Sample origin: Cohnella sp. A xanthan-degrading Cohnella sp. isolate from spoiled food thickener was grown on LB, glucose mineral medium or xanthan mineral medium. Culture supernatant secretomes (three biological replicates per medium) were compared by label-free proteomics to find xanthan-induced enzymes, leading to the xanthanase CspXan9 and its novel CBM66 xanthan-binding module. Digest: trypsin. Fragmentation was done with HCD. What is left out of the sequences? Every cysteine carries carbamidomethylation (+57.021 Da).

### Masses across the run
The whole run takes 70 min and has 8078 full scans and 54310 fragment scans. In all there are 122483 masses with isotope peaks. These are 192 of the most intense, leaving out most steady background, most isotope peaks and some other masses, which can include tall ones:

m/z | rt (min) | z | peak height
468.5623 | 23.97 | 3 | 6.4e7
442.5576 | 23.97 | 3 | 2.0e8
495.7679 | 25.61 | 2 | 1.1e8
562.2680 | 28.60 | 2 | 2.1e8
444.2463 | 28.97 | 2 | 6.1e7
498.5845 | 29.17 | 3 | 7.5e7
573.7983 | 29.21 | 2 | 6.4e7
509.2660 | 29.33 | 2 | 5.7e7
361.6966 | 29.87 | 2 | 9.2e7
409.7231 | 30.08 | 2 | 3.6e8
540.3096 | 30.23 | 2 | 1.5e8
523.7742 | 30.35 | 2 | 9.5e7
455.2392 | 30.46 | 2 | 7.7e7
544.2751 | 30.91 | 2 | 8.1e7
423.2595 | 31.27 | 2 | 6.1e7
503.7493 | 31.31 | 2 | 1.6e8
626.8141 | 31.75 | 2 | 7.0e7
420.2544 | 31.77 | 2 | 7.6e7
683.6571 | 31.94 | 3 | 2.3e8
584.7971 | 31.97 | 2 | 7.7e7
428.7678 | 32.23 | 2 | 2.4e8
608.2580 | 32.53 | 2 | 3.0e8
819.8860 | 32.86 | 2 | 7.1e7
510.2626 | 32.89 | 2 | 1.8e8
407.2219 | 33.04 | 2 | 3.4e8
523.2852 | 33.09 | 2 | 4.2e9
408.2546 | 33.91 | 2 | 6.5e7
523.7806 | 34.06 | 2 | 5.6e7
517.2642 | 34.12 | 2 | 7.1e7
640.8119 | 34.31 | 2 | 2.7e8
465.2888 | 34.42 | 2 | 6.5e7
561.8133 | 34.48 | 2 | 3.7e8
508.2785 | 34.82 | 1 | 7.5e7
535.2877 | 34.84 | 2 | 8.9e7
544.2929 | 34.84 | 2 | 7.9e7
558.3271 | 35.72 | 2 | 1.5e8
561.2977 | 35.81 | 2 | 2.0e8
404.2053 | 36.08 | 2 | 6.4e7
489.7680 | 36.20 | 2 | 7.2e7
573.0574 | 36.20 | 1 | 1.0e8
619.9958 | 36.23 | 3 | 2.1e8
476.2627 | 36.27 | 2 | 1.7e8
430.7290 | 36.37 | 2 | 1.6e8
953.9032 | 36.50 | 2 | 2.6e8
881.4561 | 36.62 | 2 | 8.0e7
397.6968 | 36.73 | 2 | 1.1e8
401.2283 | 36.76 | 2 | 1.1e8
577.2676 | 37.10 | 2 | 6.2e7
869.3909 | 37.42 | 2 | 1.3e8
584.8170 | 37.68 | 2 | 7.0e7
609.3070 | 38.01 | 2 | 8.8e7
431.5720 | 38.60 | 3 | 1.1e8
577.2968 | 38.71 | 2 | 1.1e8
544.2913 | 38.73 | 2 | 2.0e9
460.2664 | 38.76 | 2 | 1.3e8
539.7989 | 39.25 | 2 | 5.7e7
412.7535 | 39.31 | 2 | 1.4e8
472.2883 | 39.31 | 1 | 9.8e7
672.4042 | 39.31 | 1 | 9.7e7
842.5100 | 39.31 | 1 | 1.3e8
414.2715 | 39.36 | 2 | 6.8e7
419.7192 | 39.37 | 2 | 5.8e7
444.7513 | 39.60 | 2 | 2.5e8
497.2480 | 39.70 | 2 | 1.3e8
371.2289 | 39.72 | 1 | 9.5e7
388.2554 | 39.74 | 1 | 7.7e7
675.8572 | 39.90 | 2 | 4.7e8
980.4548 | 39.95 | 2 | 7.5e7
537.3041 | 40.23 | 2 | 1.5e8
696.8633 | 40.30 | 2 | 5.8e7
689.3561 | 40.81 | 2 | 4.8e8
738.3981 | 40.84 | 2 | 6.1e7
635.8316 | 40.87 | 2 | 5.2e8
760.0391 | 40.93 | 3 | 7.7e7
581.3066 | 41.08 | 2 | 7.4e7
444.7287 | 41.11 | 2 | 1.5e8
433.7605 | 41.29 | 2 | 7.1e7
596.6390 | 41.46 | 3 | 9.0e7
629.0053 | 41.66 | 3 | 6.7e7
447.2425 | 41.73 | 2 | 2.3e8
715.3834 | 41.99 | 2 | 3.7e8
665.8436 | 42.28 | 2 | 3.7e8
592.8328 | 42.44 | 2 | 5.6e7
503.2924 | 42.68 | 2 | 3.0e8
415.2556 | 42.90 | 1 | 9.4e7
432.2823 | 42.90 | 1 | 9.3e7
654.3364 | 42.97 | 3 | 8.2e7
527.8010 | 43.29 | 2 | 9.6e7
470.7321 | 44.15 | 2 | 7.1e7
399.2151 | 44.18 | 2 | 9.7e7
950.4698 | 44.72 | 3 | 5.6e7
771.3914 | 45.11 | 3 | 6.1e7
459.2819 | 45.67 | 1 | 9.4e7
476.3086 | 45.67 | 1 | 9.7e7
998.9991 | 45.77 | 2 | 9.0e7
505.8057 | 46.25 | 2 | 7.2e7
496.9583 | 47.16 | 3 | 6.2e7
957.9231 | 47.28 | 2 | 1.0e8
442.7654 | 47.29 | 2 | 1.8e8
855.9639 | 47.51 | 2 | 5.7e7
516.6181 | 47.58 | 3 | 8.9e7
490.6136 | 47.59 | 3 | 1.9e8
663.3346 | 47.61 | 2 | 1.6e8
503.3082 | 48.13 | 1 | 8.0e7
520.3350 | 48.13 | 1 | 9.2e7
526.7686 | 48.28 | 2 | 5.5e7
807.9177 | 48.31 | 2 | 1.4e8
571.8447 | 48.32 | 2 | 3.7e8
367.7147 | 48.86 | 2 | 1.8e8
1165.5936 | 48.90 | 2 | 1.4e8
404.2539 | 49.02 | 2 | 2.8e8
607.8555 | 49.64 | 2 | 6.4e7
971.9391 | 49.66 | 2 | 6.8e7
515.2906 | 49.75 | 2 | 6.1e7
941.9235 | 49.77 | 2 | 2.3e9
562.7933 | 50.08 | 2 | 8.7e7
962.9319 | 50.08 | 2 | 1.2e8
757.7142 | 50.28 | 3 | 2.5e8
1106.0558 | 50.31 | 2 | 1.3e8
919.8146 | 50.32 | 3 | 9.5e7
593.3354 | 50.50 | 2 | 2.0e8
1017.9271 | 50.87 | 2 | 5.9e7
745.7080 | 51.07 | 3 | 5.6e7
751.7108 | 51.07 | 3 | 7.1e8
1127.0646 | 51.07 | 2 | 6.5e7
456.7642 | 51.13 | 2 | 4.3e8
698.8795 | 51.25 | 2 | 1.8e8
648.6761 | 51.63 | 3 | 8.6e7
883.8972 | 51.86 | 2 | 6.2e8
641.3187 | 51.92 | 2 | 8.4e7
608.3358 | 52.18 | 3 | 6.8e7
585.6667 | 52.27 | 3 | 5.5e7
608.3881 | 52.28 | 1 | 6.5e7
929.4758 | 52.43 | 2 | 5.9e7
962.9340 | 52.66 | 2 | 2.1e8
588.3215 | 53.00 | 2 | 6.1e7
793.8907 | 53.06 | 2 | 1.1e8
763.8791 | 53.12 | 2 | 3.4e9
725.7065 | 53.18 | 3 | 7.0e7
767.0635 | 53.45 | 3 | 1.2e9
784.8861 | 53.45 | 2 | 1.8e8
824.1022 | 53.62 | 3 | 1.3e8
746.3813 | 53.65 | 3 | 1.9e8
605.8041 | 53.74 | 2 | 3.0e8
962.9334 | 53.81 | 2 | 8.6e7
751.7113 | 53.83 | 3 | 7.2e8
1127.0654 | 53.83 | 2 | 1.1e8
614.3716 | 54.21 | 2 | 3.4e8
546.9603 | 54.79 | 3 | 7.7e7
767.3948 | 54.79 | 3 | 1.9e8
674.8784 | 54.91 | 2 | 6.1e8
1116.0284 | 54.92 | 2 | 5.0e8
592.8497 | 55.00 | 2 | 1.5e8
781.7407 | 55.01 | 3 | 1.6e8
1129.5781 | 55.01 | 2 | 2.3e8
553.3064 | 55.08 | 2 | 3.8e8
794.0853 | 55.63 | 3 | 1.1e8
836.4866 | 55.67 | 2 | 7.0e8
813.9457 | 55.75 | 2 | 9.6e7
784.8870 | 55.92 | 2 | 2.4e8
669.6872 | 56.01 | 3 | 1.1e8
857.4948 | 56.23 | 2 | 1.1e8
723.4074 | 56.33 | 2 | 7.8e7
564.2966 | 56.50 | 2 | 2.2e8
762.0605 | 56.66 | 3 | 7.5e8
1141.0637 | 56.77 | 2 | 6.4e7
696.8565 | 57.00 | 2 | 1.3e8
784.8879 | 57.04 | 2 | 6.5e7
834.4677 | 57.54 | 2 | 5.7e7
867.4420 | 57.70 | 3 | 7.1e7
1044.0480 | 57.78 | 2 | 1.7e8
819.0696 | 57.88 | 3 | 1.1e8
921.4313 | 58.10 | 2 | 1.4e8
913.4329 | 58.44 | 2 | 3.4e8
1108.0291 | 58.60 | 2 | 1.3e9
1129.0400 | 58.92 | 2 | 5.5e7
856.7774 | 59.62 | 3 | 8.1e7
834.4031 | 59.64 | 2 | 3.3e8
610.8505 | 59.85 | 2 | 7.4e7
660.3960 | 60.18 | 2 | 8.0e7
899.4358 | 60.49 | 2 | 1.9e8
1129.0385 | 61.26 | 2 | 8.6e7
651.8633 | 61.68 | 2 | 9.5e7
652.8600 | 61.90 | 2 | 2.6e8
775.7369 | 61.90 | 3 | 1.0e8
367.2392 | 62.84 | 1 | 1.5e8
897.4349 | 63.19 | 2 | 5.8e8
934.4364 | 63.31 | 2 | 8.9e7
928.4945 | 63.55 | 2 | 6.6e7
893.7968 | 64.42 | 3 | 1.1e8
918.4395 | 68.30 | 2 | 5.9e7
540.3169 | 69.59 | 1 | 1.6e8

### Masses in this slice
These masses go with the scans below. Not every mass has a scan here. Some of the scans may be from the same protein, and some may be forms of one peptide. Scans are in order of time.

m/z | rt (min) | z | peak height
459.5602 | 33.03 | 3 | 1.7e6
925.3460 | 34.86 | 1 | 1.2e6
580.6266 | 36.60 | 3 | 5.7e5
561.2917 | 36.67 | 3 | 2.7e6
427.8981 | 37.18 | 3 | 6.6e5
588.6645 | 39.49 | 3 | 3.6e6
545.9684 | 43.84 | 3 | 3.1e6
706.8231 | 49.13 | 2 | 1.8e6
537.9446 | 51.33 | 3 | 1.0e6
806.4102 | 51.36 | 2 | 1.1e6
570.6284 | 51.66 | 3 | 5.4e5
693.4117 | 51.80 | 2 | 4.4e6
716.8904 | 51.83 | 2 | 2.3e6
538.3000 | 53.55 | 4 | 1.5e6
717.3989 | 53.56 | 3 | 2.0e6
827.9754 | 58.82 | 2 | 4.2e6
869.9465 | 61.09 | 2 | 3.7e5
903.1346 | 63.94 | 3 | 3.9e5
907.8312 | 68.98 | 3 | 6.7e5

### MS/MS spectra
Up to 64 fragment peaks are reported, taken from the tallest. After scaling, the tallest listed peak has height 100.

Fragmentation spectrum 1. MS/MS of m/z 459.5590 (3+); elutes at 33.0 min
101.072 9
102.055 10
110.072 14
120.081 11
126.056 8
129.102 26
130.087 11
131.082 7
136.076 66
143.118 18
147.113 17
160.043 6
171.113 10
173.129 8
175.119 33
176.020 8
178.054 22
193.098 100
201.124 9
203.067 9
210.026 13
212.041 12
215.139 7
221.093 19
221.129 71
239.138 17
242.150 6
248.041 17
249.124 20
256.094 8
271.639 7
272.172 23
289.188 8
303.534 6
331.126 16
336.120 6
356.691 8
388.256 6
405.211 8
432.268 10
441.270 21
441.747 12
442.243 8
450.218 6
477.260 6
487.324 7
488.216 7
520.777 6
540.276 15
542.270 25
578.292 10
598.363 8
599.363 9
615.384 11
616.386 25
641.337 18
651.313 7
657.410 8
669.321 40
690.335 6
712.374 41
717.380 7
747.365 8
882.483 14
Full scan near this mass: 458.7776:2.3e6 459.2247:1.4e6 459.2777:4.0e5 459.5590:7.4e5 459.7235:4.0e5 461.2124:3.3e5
Peak assignments: 175.119 y1 +R | 405.211 y3 +TE | 542.270 y4 +H | 271.639 y4++ | 641.337 y5 +V | 712.374 y6 +A | 356.691 y6++ | 882.483 y8 +GI | 441.747 y8++ | 477.260 y9++ +A | 520.777 y10++ +S | 578.292 y11++ +D | 221.093 b2 +GY | 336.120 b3 +D | 651.313 y12-NH3++ | 193.098 a2 | 242.150 AGI internal | 331.126 DSAG internal | 102.055 Imm-E | 110.072 Imm-H | 136.076 Imm-Y
Suggested sequence: GYDSAGIAVHTER selected as M+1
ID confidence: 99%
Protein: Glutamine--fructose-6-phosphate aminotransferase [isomerizing] (glmS, A0ABT6T9G9, Cohnella hashimotonis)

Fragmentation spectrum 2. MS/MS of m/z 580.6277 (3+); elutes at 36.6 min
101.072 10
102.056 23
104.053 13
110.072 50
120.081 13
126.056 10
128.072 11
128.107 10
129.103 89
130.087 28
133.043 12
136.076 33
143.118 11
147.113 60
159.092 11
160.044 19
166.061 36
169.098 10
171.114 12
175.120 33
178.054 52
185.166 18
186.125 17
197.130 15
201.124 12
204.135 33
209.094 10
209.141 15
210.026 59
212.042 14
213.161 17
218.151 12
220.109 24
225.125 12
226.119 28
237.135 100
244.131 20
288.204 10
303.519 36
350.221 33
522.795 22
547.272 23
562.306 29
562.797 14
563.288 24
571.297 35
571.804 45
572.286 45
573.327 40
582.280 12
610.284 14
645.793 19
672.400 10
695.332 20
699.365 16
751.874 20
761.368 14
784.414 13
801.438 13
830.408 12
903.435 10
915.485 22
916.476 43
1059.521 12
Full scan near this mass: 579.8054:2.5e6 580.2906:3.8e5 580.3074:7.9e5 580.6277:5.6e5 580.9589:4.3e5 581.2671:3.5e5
Peak assignments: 147.113 y1 +K | 204.135 y2 +G | 562.306 y6 | 699.365 y7 +H | 830.408 y8 +M | 1059.521 y11 +GTA | 610.284 y12++ +C | 645.793 y13++ +A | 695.332 y14++ +V | 751.874 y15++ +I | 547.272 y16+++ +H | 237.135 b2 +VH | 350.221 b3 +I | 129.103 y1-H2O | 130.087 y1-NH3 | 186.125 y2-H2O | 209.141 a2 | 104.053 Imm-M | 110.072 Imm-H | 133.043 Imm-C(cam)
Suggested sequence: VHIVACGTAMHAGMVGK selected as M+1
ID confidence: 99%
Protein: Glutamine--fructose-6-phosphate aminotransferase [isomerizing] (glmS, A0ABT6T9G9, Cohnella hashimotonis)

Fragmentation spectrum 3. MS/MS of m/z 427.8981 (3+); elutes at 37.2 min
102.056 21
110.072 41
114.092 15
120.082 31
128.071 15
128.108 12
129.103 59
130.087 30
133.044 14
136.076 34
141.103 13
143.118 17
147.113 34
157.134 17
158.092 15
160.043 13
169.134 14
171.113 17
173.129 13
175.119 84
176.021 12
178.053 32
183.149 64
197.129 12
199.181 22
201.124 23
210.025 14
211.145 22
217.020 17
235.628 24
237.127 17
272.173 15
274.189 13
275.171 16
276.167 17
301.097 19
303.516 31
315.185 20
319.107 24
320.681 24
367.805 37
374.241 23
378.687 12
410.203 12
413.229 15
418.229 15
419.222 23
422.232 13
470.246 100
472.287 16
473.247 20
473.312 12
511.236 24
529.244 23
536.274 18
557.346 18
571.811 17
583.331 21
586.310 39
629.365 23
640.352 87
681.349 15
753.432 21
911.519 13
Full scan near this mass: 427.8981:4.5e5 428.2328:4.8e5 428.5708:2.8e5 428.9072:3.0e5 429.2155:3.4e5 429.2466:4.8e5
Peak assignments: 175.119 y1 +R | 276.167 y2 +T | 413.229 y3 +H | 470.246 y4 +G | 235.628 y4++ | 583.331 y5 +I | 640.352 y6 +G | 320.681 y6++ | 753.432 y7 +I | 911.519 y9 +GT | 536.274 y10++ +C | 211.145 b2 +PL | 529.244 b5 +CGT | 158.092 y1-NH3 | 511.236 b5-H2O | 681.349 b7-H2O | 183.149 a2 | 143.118 IG-CO internal | 171.113 IG internal | 301.097 CGT-H2O internal | 319.107 CGT internal | 110.072 Imm-H | 133.044 Imm-C(cam)
Suggested sequence: PLCGTIGIGHTR
ID confidence: 99%
Protein: Glutamine--fructose-6-phosphate aminotransferase [isomerizing] (glmS, A0ABT6T9G9, Cohnella hashimotonis)

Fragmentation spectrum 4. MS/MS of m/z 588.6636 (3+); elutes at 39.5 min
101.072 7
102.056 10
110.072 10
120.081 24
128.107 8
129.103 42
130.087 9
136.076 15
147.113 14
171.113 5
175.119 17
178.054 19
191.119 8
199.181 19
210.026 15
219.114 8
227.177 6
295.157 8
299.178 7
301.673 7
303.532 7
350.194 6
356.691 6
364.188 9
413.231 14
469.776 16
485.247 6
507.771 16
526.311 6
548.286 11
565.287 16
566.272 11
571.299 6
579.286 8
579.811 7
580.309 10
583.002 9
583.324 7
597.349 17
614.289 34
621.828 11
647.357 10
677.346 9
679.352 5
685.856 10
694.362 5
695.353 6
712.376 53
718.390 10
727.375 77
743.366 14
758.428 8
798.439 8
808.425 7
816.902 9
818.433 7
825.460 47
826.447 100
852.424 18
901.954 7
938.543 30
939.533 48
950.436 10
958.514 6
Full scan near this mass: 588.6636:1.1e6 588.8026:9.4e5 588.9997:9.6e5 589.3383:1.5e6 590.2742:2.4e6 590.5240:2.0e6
Peak assignments: 147.113 y1 +K | 526.311 y4 +NHK | 597.349 y5 +A | 299.178 y5++ | 712.376 y6 +D | 356.691 y6++ | 825.460 y7 +I | 413.231 y7++ | 938.543 y8 +L | 469.776 y8++ | 485.247 b4 | 614.289 b5 +E | 727.375 b6 +L | 364.188 b6++ | 826.447 b7 +V | 939.533 b8 +L | 129.103 y1-H2O | 130.087 y1-NH3 | 694.362 y6-H2O | 695.353 y6-NH3 | 808.425 b7-H2O | 199.181 LI-CO internal | 227.177 LI internal | 102.056 Imm-E | 110.072 Imm-H
Suggested sequence: NRVDELVLIDANHKK
ID confidence: 99%
Protein: L-lactate dehydrogenase (ldh, A0ABT6TG37, Cohnella hashimotonis)

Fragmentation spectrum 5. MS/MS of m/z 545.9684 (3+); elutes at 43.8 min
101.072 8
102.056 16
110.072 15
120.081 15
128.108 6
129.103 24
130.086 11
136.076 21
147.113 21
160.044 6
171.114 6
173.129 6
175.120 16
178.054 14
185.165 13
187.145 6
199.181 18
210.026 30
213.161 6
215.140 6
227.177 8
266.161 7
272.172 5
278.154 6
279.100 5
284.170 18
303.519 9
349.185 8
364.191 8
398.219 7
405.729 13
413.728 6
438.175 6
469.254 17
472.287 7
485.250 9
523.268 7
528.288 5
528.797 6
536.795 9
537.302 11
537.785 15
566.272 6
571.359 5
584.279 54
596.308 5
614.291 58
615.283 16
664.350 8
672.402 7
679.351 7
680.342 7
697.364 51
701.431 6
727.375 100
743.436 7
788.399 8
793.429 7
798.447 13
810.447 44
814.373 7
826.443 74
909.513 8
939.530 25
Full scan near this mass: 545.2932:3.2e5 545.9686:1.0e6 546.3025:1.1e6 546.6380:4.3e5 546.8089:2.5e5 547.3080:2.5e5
Relative to scan 4, this peptide measures about 128.09 Da lighter. Recurring here: scan 4's b4, b5, b6, b6++, b7, b8 and y1. Moved by the same mass, divided by the ion's charge: scan 4's y4 to 398.219 (y3 here), y5 to 469.254 (y4 here), y6 to 584.279 (y5 here), y7 to 697.364 (y6 here), y7++ to 349.185 (y6++ here).
Peak assignments: 147.113 y1 +K | 284.170 y2 +H | 398.219 y3 +N | 469.254 y4 +A | 584.279 y5 +D | 697.364 y6 +I | 349.185 y6++ | 810.447 y7 +L | 405.729 y7++ | 909.513 y8 +V | 485.250 b4 | 614.291 b5 +E | 727.375 b6 +L | 364.191 b6++ | 826.443 b7 +V | 413.728 b7++ | 939.530 b8 +L | 129.103 y1-H2O | 130.086 y1-NH3 | 266.161 y2-H2O | 566.272 y5-H2O | 679.351 y6-H2O | 680.342 y6-NH3 | 793.429 y7-NH3 | 798.447 a7 | 185.165 LV-CO internal | 199.181 LI-CO internal | 213.161 LV internal | 227.177 LI internal | 438.175 DANH internal | 102.056 Imm-E | 110.072 Imm-H
Suggested sequence: NRVDELVLIDANHK
ID confidence: 99%
Protein: L-lactate dehydrogenase (ldh, A0ABT6TG37, Cohnella hashimotonis)

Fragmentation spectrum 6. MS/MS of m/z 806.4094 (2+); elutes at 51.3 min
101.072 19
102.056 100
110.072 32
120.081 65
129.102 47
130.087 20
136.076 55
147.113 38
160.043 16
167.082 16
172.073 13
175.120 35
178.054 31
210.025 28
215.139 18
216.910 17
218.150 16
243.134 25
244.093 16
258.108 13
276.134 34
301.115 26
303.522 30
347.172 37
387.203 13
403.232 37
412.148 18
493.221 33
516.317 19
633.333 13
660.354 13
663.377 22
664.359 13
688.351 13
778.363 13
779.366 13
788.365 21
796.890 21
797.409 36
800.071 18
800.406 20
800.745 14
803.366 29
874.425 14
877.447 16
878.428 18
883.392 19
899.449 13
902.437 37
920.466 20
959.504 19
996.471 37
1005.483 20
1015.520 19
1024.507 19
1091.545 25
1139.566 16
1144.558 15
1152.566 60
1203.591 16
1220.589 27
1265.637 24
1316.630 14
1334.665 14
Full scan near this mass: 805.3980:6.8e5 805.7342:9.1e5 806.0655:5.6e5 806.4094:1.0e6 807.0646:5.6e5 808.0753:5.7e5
Peak assignments: 175.120 y1 +R | 387.203 y3 +PD | 883.392 y7 | 996.471 y8 +L | 1152.566 y10 +GV | 1265.637 y11 +L | 633.333 y11++ | 276.134 b3 +GAF | 347.172 b4 +A | 959.504 b10 | 101.072 a2 | 797.409 prec-H2O++ | 403.232 AFAL internal | 102.056 Imm-E | 110.072 Imm-H | 120.081 Imm-F
Suggested sequence: GAFALGVLTEHEPDR
ID confidence: 99%
Protein: Glutamine--fructose-6-phosphate aminotransferase [isomerizing] (glmS, A0ABT6T9G9, Cohnella hashimotonis)

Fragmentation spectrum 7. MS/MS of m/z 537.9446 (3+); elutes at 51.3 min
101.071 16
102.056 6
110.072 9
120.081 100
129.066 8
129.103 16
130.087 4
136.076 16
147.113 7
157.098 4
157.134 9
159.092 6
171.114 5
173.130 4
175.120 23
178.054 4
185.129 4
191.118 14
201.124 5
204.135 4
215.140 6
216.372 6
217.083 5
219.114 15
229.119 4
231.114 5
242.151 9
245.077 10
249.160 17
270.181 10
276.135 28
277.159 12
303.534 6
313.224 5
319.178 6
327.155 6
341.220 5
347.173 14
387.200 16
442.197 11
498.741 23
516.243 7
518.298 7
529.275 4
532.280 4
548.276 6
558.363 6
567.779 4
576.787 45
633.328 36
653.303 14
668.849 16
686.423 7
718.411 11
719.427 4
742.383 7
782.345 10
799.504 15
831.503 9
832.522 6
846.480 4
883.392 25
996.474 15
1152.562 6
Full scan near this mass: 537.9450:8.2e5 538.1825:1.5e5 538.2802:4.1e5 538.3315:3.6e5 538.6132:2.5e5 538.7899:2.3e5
The same neutral mass as scan 6, in a different charge state and at about the same time. The peaks in common include that scan's b3, b4, y1, y3, y7, y8, y10 and y11++.
Peak assignments: 175.120 y1 +R | 387.200 y3 +PD | 516.243 y4 +E | 653.303 y5 +H | 327.155 y5++ | 782.345 y6 +E | 883.392 y7 +T | 442.197 y7++ | 996.474 y8 +L | 498.741 y8++ | 548.276 y9++ +V | 1152.562 y10 +G | 576.787 y10++ | 633.328 y11++ +L | 668.849 y12++ +A | 742.383 y13++ +F | 129.066 b2 +GA | 276.135 b3 +F | 347.173 b4 +A | 567.779 y10-H2O++ | 101.071 a2 | 319.178 a4 | 129.103 GV-CO internal | 157.098 GV internal | 157.134 AL-CO internal | 171.114 LG internal | 185.129 AL internal | 191.118 AF-CO internal | 215.140 LT internal | 219.114 AF internal | 242.151 ALG internal | 270.181 LGV internal | 341.220 ALGV internal | 102.056 Imm-E | 110.072 Imm-H | 120.081 Imm-F
Suggested sequence: GAFALGVLTEHEPDR
ID confidence: 99%
Protein: Glutamine--fructose-6-phosphate aminotransferase [isomerizing] (glmS, A0ABT6T9G9, Cohnella hashimotonis)

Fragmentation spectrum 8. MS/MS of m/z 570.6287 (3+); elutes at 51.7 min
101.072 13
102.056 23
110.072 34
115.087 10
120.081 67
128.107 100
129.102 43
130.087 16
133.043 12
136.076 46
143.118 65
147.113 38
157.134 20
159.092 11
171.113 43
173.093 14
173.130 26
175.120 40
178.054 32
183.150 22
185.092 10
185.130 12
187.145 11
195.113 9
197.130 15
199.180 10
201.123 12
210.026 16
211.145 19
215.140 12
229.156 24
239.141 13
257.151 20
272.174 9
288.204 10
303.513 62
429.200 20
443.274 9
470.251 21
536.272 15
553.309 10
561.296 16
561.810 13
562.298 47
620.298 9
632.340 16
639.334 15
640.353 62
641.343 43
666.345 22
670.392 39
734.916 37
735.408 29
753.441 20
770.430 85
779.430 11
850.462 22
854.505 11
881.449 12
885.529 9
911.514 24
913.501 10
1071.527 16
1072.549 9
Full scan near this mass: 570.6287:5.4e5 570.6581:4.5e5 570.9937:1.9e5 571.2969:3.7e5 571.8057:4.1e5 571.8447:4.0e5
Against scan 3, this peptide measures about 428.19 Da heavier. Shared peaks include scan 3's y1, y4, y6, y7, y9 and y10++. Shifted by that mass: scan 3's b2 to 639.334 (b6 here).
Peak assignments: 175.120 y1 +R | 470.251 y4 +GHT | 640.353 y6 +GI | 753.441 y7 +I | 911.514 y9 +GT | 1071.527 y10 +C | 536.272 y10++ | 641.343 y12++ +PL | 257.151 b2 +[+42.0106]-LT | 429.200 b4 +GD | 639.334 b6 +PL | 632.340 y12-H2O++ | 239.141 b2-H2O | 128.107 a1 | 229.156 a2 | 110.072 Imm-H | 133.043 Imm-C(cam)
Suggested sequence: [+42.0106]-LTGDPLCGTIGIGHTR
ID confidence: 75%
Protein: Glutamine--fructose-6-phosphate aminotransferase [isomerizing] (glmS, A0ABT6T9G9, Cohnella hashimotonis), if the peptide is right

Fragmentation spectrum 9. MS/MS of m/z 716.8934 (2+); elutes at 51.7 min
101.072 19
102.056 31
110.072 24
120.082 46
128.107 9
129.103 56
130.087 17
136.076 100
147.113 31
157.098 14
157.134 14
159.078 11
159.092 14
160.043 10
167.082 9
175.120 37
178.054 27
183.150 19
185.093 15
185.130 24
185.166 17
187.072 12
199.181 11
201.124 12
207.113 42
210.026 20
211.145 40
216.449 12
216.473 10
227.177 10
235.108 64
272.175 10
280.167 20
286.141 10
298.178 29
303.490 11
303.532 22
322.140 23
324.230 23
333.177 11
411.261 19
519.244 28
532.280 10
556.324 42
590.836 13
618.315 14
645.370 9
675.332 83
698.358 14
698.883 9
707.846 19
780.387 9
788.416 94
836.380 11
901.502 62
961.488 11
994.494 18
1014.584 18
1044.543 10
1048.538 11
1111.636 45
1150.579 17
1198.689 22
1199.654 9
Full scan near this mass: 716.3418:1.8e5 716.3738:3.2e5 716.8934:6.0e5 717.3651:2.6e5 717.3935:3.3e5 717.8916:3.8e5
Peak assignments: 147.113 y1 +K | 333.177 y3 +GE | 519.244 y5 +GE | 618.315 y6 +V | 675.332 y7 +G | 788.416 y8 +I | 901.502 y9 +I | 1014.584 y10 +L | 1111.636 y11 +P | 556.324 y11++ | 1198.689 y12 +S | 235.108 b2 +YA | 322.140 b3 +S | 532.280 b5 +PL | 645.370 b6 +I | 129.103 y1-H2O | 130.087 y1-NH3 | 590.836 y12-H2O++ | 207.113 a2 | 157.098 GV internal | 159.078 AS internal | 167.082 SP-H2O internal | 183.150 PL-CO internal | 185.093 SP internal | 187.072 GE internal | 199.181 LI-CO internal | 211.145 PL internal | 227.177 LI internal | 280.167 SPL-H2O internal | 286.141 VGE internal | 298.178 SPL internal | 324.230 PLI internal | 411.261 SPLI internal | 102.056 Imm-E | 136.076 Imm-Y
Suggested sequence: YASPLIIGVGEGEK
ID confidence: 99%
Protein: Glutamine--fructose-6-phosphate aminotransferase [isomerizing] (glmS, A0ABT6T9G9, Cohnella hashimotonis)

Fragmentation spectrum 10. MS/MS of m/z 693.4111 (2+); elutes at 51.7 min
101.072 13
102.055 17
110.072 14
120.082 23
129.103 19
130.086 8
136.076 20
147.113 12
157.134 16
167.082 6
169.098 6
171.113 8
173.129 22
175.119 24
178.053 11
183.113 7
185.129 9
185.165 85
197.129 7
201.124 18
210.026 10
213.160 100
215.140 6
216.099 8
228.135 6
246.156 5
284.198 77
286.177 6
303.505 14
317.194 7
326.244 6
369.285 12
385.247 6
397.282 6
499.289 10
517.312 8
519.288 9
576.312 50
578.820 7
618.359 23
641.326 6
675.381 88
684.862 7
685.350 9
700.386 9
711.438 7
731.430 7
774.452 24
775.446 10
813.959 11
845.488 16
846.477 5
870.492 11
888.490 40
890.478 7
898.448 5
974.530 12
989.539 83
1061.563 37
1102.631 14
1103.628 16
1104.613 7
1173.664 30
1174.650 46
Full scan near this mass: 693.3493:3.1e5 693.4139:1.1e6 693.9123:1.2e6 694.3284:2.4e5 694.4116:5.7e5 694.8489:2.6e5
Peak assignments: 175.119 y1 +R | 246.156 y2 +A | 519.288 y5 +SSV | 576.312 y6 +G | 675.381 y7 +V | 774.452 y8 +V | 888.490 y9 +N | 989.539 y10 +T | 1102.631 y11 +I | 1173.664 y12 +A | 213.160 b2 +VL | 284.198 b3 +A | 397.282 b4 +I | 711.438 b7 +TNV | 578.820 y12-NH3++ | 185.165 a2 | 369.285 a4 | 157.134 LA-CO internal | 171.113 VA internal | 185.129 LA internal | 197.129 IT-H2O internal | 215.140 IT internal | 216.099 TN internal | 286.177 AIT internal | 1103.628 y11 M+1
Suggested sequence: VLAITNVVGSSVAR
ID confidence: 99%
Protein: Glutamine--fructose-6-phosphate aminotransferase [isomerizing] (glmS, A0ABT6T9G9, Cohnella hashimotonis)

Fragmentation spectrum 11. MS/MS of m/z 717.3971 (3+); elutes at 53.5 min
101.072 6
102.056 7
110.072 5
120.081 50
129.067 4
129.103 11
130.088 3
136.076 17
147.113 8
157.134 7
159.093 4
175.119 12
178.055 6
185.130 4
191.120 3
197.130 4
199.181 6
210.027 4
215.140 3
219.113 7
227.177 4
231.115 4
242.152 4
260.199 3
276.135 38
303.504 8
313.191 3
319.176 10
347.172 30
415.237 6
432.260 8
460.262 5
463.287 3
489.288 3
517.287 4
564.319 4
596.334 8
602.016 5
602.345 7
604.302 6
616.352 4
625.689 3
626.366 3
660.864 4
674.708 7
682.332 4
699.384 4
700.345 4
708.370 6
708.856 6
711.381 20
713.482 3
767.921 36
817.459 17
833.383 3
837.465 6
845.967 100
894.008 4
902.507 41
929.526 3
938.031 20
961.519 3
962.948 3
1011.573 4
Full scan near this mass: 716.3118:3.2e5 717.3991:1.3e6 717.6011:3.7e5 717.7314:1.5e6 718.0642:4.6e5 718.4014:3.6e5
Against scan 7, the neutral mass is about 538.36 Da heavier. Recurring here: that scan's b2, b3, b4 and y1. Moved by the same mass, divided by the ion's charge: that scan's y5++ to 596.334 (y10++ here), y7++ to 711.381 (y12++ here), y8++ to 767.921 (y13++ here), y9++ to 817.459 (y14++ here), y10++ to 845.967 (y15++ here).
Peak assignments: 175.119 y1 +R | 713.482 y6 | 463.287 y8++ +PD | 596.334 y10++ +HE | 660.864 y11++ +E | 711.381 y12++ +T | 767.921 y13++ +L | 817.459 y14++ +V | 845.967 y15++ +G | 902.507 y16++ +L | 938.031 y17++ +A | 625.689 y17+++ | 1011.573 y18++ +F | 129.067 b2 +GA | 276.135 b3 +F | 347.172 b4 +A | 460.262 b5 +L | 517.287 b6 +G | 616.352 b7 +V | 837.465 y15-NH3++ | 894.008 y16-NH3++ | 929.526 y17-NH3++ | 604.302 b12-H2O++ | 101.072 a2 | 319.176 a4 | 432.260 a5 | 489.288 a6 | 157.134 AL-CO internal | 185.130 AL internal | 191.120 AF-CO internal | 197.130 LT-H2O internal | 215.140 LT internal | 219.113 AF internal | 242.152 ALG internal | 102.056 Imm-E | 110.072 Imm-H | 120.081 Imm-F
Suggested sequence: GAFALGVLTEHEPDRLVAVR
ID confidence: 99%
Protein: Glutamine--fructose-6-phosphate aminotransferase [isomerizing] (glmS, A0ABT6T9G9, Cohnella hashimotonis)

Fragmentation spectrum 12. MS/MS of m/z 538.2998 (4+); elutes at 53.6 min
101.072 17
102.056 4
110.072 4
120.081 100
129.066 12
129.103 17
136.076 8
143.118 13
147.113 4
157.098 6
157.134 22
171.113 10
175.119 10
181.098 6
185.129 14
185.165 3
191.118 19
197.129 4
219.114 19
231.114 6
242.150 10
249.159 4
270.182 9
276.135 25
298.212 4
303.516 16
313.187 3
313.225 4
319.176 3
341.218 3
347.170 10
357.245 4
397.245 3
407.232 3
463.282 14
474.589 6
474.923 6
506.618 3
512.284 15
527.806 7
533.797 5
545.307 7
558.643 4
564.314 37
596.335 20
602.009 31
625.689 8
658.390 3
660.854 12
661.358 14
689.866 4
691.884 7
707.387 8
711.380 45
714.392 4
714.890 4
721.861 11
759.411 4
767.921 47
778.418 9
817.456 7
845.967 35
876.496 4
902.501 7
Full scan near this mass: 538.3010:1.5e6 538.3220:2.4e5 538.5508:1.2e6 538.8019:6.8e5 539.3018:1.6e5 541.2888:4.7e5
The same neutral mass as scan 11, in a different charge state and at about the same time. Shared peaks include scan 11's y8++, y10++, y11++, y12++, y13++, y14++, y15++ and y17+++.
Peak assignments: 175.119 y1 +R | 357.245 y6++ | 463.282 y8++ +PD | 527.806 y9++ +E | 596.335 y10++ +H | 660.854 y11++ +E | 711.380 y12++ +T | 474.589 y12+++ | 767.921 y13++ +L | 512.284 y13+++ | 817.456 y14++ +V | 545.307 y14+++ | 845.967 y15++ +G | 564.314 y15+++ | 602.009 y16+++ +L | 625.689 y17+++ +A | 129.066 b2 +GA | 276.135 b3 +F | 347.170 b4 +A | 759.411 y13-NH3++ | 101.072 a2 | 319.176 a4 | 533.797 prec-H2O++++ | 129.103 GV-CO internal | 143.118 LG-CO internal | 157.098 GV internal | 157.134 AL-CO internal | 171.113 LG internal | 185.129 AL internal | 191.118 AF-CO internal | 219.114 AF internal | 242.150 ALG internal | 270.182 LGV internal | 341.218 ALGV internal | 102.056 Imm-E | 110.072 Imm-H | 120.081 Imm-F | 474.923 y12+++ M+1 | 661.358 y11++ M+1
Suggested sequence: GAFALGVLTEHEPDRLVAVR
ID confidence: 99%
Protein: Glutamine--fructose-6-phosphate aminotransferase [isomerizing] (glmS, A0ABT6T9G9, Cohnella hashimotonis)

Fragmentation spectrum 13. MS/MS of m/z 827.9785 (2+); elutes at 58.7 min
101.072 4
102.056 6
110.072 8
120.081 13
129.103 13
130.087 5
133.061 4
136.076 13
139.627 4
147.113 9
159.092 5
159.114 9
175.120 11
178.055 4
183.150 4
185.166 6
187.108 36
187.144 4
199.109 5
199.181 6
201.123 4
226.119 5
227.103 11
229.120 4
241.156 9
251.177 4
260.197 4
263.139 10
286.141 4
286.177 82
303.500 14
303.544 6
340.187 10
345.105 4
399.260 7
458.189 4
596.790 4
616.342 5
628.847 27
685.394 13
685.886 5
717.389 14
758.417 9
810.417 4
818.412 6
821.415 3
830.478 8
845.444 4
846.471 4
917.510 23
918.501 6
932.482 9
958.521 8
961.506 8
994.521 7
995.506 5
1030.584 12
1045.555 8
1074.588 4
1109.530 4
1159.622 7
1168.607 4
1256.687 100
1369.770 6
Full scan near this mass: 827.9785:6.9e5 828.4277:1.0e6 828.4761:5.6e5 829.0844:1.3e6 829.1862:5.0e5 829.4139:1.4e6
Peak assignments: 175.120 y1 +R | 616.342 y5 | 717.389 y6 +T | 830.478 y7 +I | 917.510 y8 +S | 1030.584 y9 +L | 1159.622 y10 +E | 1256.687 y11 +P | 628.847 y11++ | 1369.770 y12 +L | 685.394 y12++ | 187.108 b2 +SV | 286.177 b3 +V | 399.260 b4 +L | 159.114 a2 | 199.109 PE-CO internal | 201.123 LS internal | 227.103 PE internal | 340.187 LPE internal | 101.072 Imm-Q | 102.056 Imm-E
Suggested sequence: SVVLPELSITAEQLR
ID confidence: 99%
Protein: Glutamine--fructose-6-phosphate aminotransferase [isomerizing] (glmS, A0ABT6T9G9, Cohnella hashimotonis)

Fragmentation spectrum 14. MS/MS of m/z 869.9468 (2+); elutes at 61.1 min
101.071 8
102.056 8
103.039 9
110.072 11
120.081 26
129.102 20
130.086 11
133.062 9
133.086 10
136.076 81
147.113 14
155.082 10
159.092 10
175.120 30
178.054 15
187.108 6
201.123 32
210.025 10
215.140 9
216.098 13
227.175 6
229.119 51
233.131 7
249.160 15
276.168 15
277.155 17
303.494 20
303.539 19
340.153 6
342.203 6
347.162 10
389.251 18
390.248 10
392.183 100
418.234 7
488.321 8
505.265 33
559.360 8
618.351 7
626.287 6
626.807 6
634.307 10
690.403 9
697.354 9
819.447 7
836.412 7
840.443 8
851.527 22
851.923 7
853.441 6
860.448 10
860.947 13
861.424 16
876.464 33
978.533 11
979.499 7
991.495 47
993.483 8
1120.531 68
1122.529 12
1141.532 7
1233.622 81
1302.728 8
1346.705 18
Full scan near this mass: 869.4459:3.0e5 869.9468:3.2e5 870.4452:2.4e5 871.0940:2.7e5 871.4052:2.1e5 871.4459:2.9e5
Peak assignments: 175.120 y1 +R | 276.168 y2 +T | 389.251 y3 +L | 488.321 y4 +V | 559.360 y5 +A | 690.403 y6 +M | 819.447 y7 +E | 876.464 y8 +G | 991.495 y9 +D | 1120.531 y10 +E | 1233.622 y11 +L | 1346.705 y12 +I | 229.119 b2 +DI | 392.183 b3 +Y | 505.265 b4 +I | 618.351 b5 +L | 201.123 a2 | 860.448 prec-H2O++ | 215.140 LT internal | 227.175 IL internal | 249.160 IY-CO internal | 277.155 IY internal | 102.056 Imm-E | 136.076 Imm-Y | 860.947 prec-H2O++ M+1
Suggested sequence: DIYILEDGEMAVLTR selected as M+1
ID confidence: 99%
Protein: Glutamine--fructose-6-phosphate aminotransferase [isomerizing] (glmS, A0ABT6T9G9, Cohnella hashimotonis)

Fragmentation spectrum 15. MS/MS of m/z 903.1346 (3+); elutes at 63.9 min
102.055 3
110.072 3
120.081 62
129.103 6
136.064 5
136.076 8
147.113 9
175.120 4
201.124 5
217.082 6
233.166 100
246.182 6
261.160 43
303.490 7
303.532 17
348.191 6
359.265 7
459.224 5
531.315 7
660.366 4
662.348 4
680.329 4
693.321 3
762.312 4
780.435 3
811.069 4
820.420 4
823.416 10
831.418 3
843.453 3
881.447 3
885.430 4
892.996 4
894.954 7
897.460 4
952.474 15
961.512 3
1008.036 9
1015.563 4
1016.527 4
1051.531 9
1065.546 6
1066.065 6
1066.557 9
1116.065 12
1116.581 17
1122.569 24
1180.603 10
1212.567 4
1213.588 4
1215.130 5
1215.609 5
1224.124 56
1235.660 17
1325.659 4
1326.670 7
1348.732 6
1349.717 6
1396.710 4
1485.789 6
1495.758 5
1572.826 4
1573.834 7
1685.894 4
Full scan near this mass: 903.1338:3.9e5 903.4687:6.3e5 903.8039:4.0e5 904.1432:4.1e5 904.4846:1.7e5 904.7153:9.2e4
Peak assignments: 147.113 y1 +K | 246.182 y2 +V | 359.265 y3 +I | 531.315 y5 +GD | 660.366 y6 +E | 823.416 y7 +Y | 952.474 y8 +E | 1051.531 y9 +V | 1122.569 y10 +A | 1235.660 y11 +I | 1348.732 y12 +L | 1485.789 y13 +H | 1572.826 y14 +S | 1685.894 y15 +I | 843.453 y15++ | 892.996 y16++ +V | 1008.036 y18++ +TE | 1065.546 y19++ +D | 1116.065 y20++ +T | 1180.603 y21++ +E | 1224.124 y22++ +S | 261.160 b2 +FL | 348.191 b3 +S | 693.321 b6 +ETD | 680.329 b12++ | 129.103 y1-H2O | 1215.130 y22-H2O++ | 1215.609 y22-NH3++ | 459.224 b4-H2O | 233.166 a2 | 897.460 prec-NH3+++ | 201.124 LS internal | 217.082 SE internal | 102.055 Imm-E | 110.072 Imm-H | 120.081 Imm-F | 136.076 Imm-Y | 1573.834 y14 M+1
Suggested sequence: FLSETDTEVISHLIAVEYEGDIVK
ID confidence: 99%
Protein: Glutamine--fructose-6-phosphate aminotransferase [isomerizing] (glmS, A0ABT6T9G9, Cohnella hashimotonis)

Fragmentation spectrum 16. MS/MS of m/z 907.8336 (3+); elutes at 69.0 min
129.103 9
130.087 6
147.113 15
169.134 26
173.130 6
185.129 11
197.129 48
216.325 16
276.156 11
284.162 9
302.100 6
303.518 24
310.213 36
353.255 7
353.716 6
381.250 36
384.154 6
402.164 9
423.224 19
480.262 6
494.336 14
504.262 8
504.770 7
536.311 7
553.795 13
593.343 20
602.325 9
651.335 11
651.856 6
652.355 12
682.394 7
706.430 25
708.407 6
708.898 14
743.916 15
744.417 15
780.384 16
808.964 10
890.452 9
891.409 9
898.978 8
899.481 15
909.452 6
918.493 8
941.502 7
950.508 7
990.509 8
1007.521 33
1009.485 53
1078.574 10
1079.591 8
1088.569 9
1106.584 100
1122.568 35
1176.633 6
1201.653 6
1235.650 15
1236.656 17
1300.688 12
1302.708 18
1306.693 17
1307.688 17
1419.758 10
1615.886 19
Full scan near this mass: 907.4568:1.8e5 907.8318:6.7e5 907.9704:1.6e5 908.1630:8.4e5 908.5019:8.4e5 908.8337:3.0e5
Peak assignments: 147.113 y1 +K | 276.156 y2 +E | 423.224 y3 +F | 536.311 y4 +L | 651.335 y5 +D | 780.384 y6 +E | 1009.485 y8 +TQ | 1122.568 y9 +L | 1235.650 y10 +L | 1306.693 y11 +A | 1419.758 y12 +I | 1615.886 y14 +PV | 480.262 b5 | 593.343 b6 +L | 706.430 b7 +I | 353.716 b7++ | 950.508 b9 +ED | 1007.521 b10 +G | 504.262 b10++ | 1106.584 b11 +V | 553.795 b11++ | 602.325 b12++ +P | 1302.708 b13 +V | 651.856 b13++ | 708.407 b14++ +I | 743.916 b15++ +A | 129.103 y1-H2O | 130.087 y1-NH3 | 891.409 y7-NH3 | 1088.569 b11-H2O | 169.134 VP-CO internal | 185.129 LA internal | 197.129 VP internal | 302.100 EDG internal | 310.213 PVI internal | 381.250 PVIA internal | 494.336 PVIAL internal | 744.417 b15++ M+1 | 1236.656 y10 M+1 | 1307.688 y11 M+1
Suggested sequence: HGTLALIEDGVPVIALLTQEDLFEK
ID confidence: 99%
Protein: Glutamine--fructose-6-phosphate aminotransferase [isomerizing] (glmS, A0ABT6T9G9, Cohnella hashimotonis)

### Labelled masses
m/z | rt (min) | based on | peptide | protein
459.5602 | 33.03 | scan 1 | GYDSAGIAVHTER selected as M+1 | glmS
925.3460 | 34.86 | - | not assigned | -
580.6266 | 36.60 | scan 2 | VHIVACGTAMHAGMVGK selected as M+1 | glmS
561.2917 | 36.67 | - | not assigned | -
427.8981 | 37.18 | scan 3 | PLCGTIGIGHTR | glmS
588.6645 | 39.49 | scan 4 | NRVDELVLIDANHKK | ldh
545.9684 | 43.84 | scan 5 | NRVDELVLIDANHK | ldh
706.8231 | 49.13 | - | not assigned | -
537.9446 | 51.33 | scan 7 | GAFALGVLTEHEPDR | glmS
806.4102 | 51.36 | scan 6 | GAFALGVLTEHEPDR | glmS
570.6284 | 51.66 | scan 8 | [+42.0106]-LTGDPLCGTIGIGHTR (uncertain) | glmS, if the peptide is right
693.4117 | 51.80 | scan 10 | VLAITNVVGSSVAR | glmS
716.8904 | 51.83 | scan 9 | YASPLIIGVGEGEK | glmS
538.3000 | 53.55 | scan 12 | GAFALGVLTEHEPDRLVAVR | glmS
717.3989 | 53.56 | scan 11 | GAFALGVLTEHEPDRLVAVR | glmS
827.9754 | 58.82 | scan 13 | SVVLPELSITAEQLR | glmS
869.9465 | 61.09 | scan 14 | DIYILEDGEMAVLTR selected as M+1 | glmS
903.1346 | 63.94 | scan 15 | FLSETDTEVISHLIAVEYEGDIVK | glmS
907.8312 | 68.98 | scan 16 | HGTLALIEDGVPVIALLTQEDLFEK | glmS

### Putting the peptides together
- Scans 1, 2, 3, 6, 7, 9, 10, 11, 12, 13, 14, 15 and 16: 11 peptides of Glutamine--fructose-6-phosphate aminotransferase [isomerizing] (glmS, A0ABT6T9G9, Cohnella hashimotonis). These scans cover residues 28-40, 62-73, 120-143, 154-187, 202-216, 277-291, 296-312, 370-383 and 505-529 of its 610 residues. Scan 8 may belong here too.
- Scans 4 and 5: 2 peptides of L-lactate dehydrogenase (ldh, A0ABT6TG37, Cohnella hashimotonis). These scans cover residues 26-40 of its 304 residues.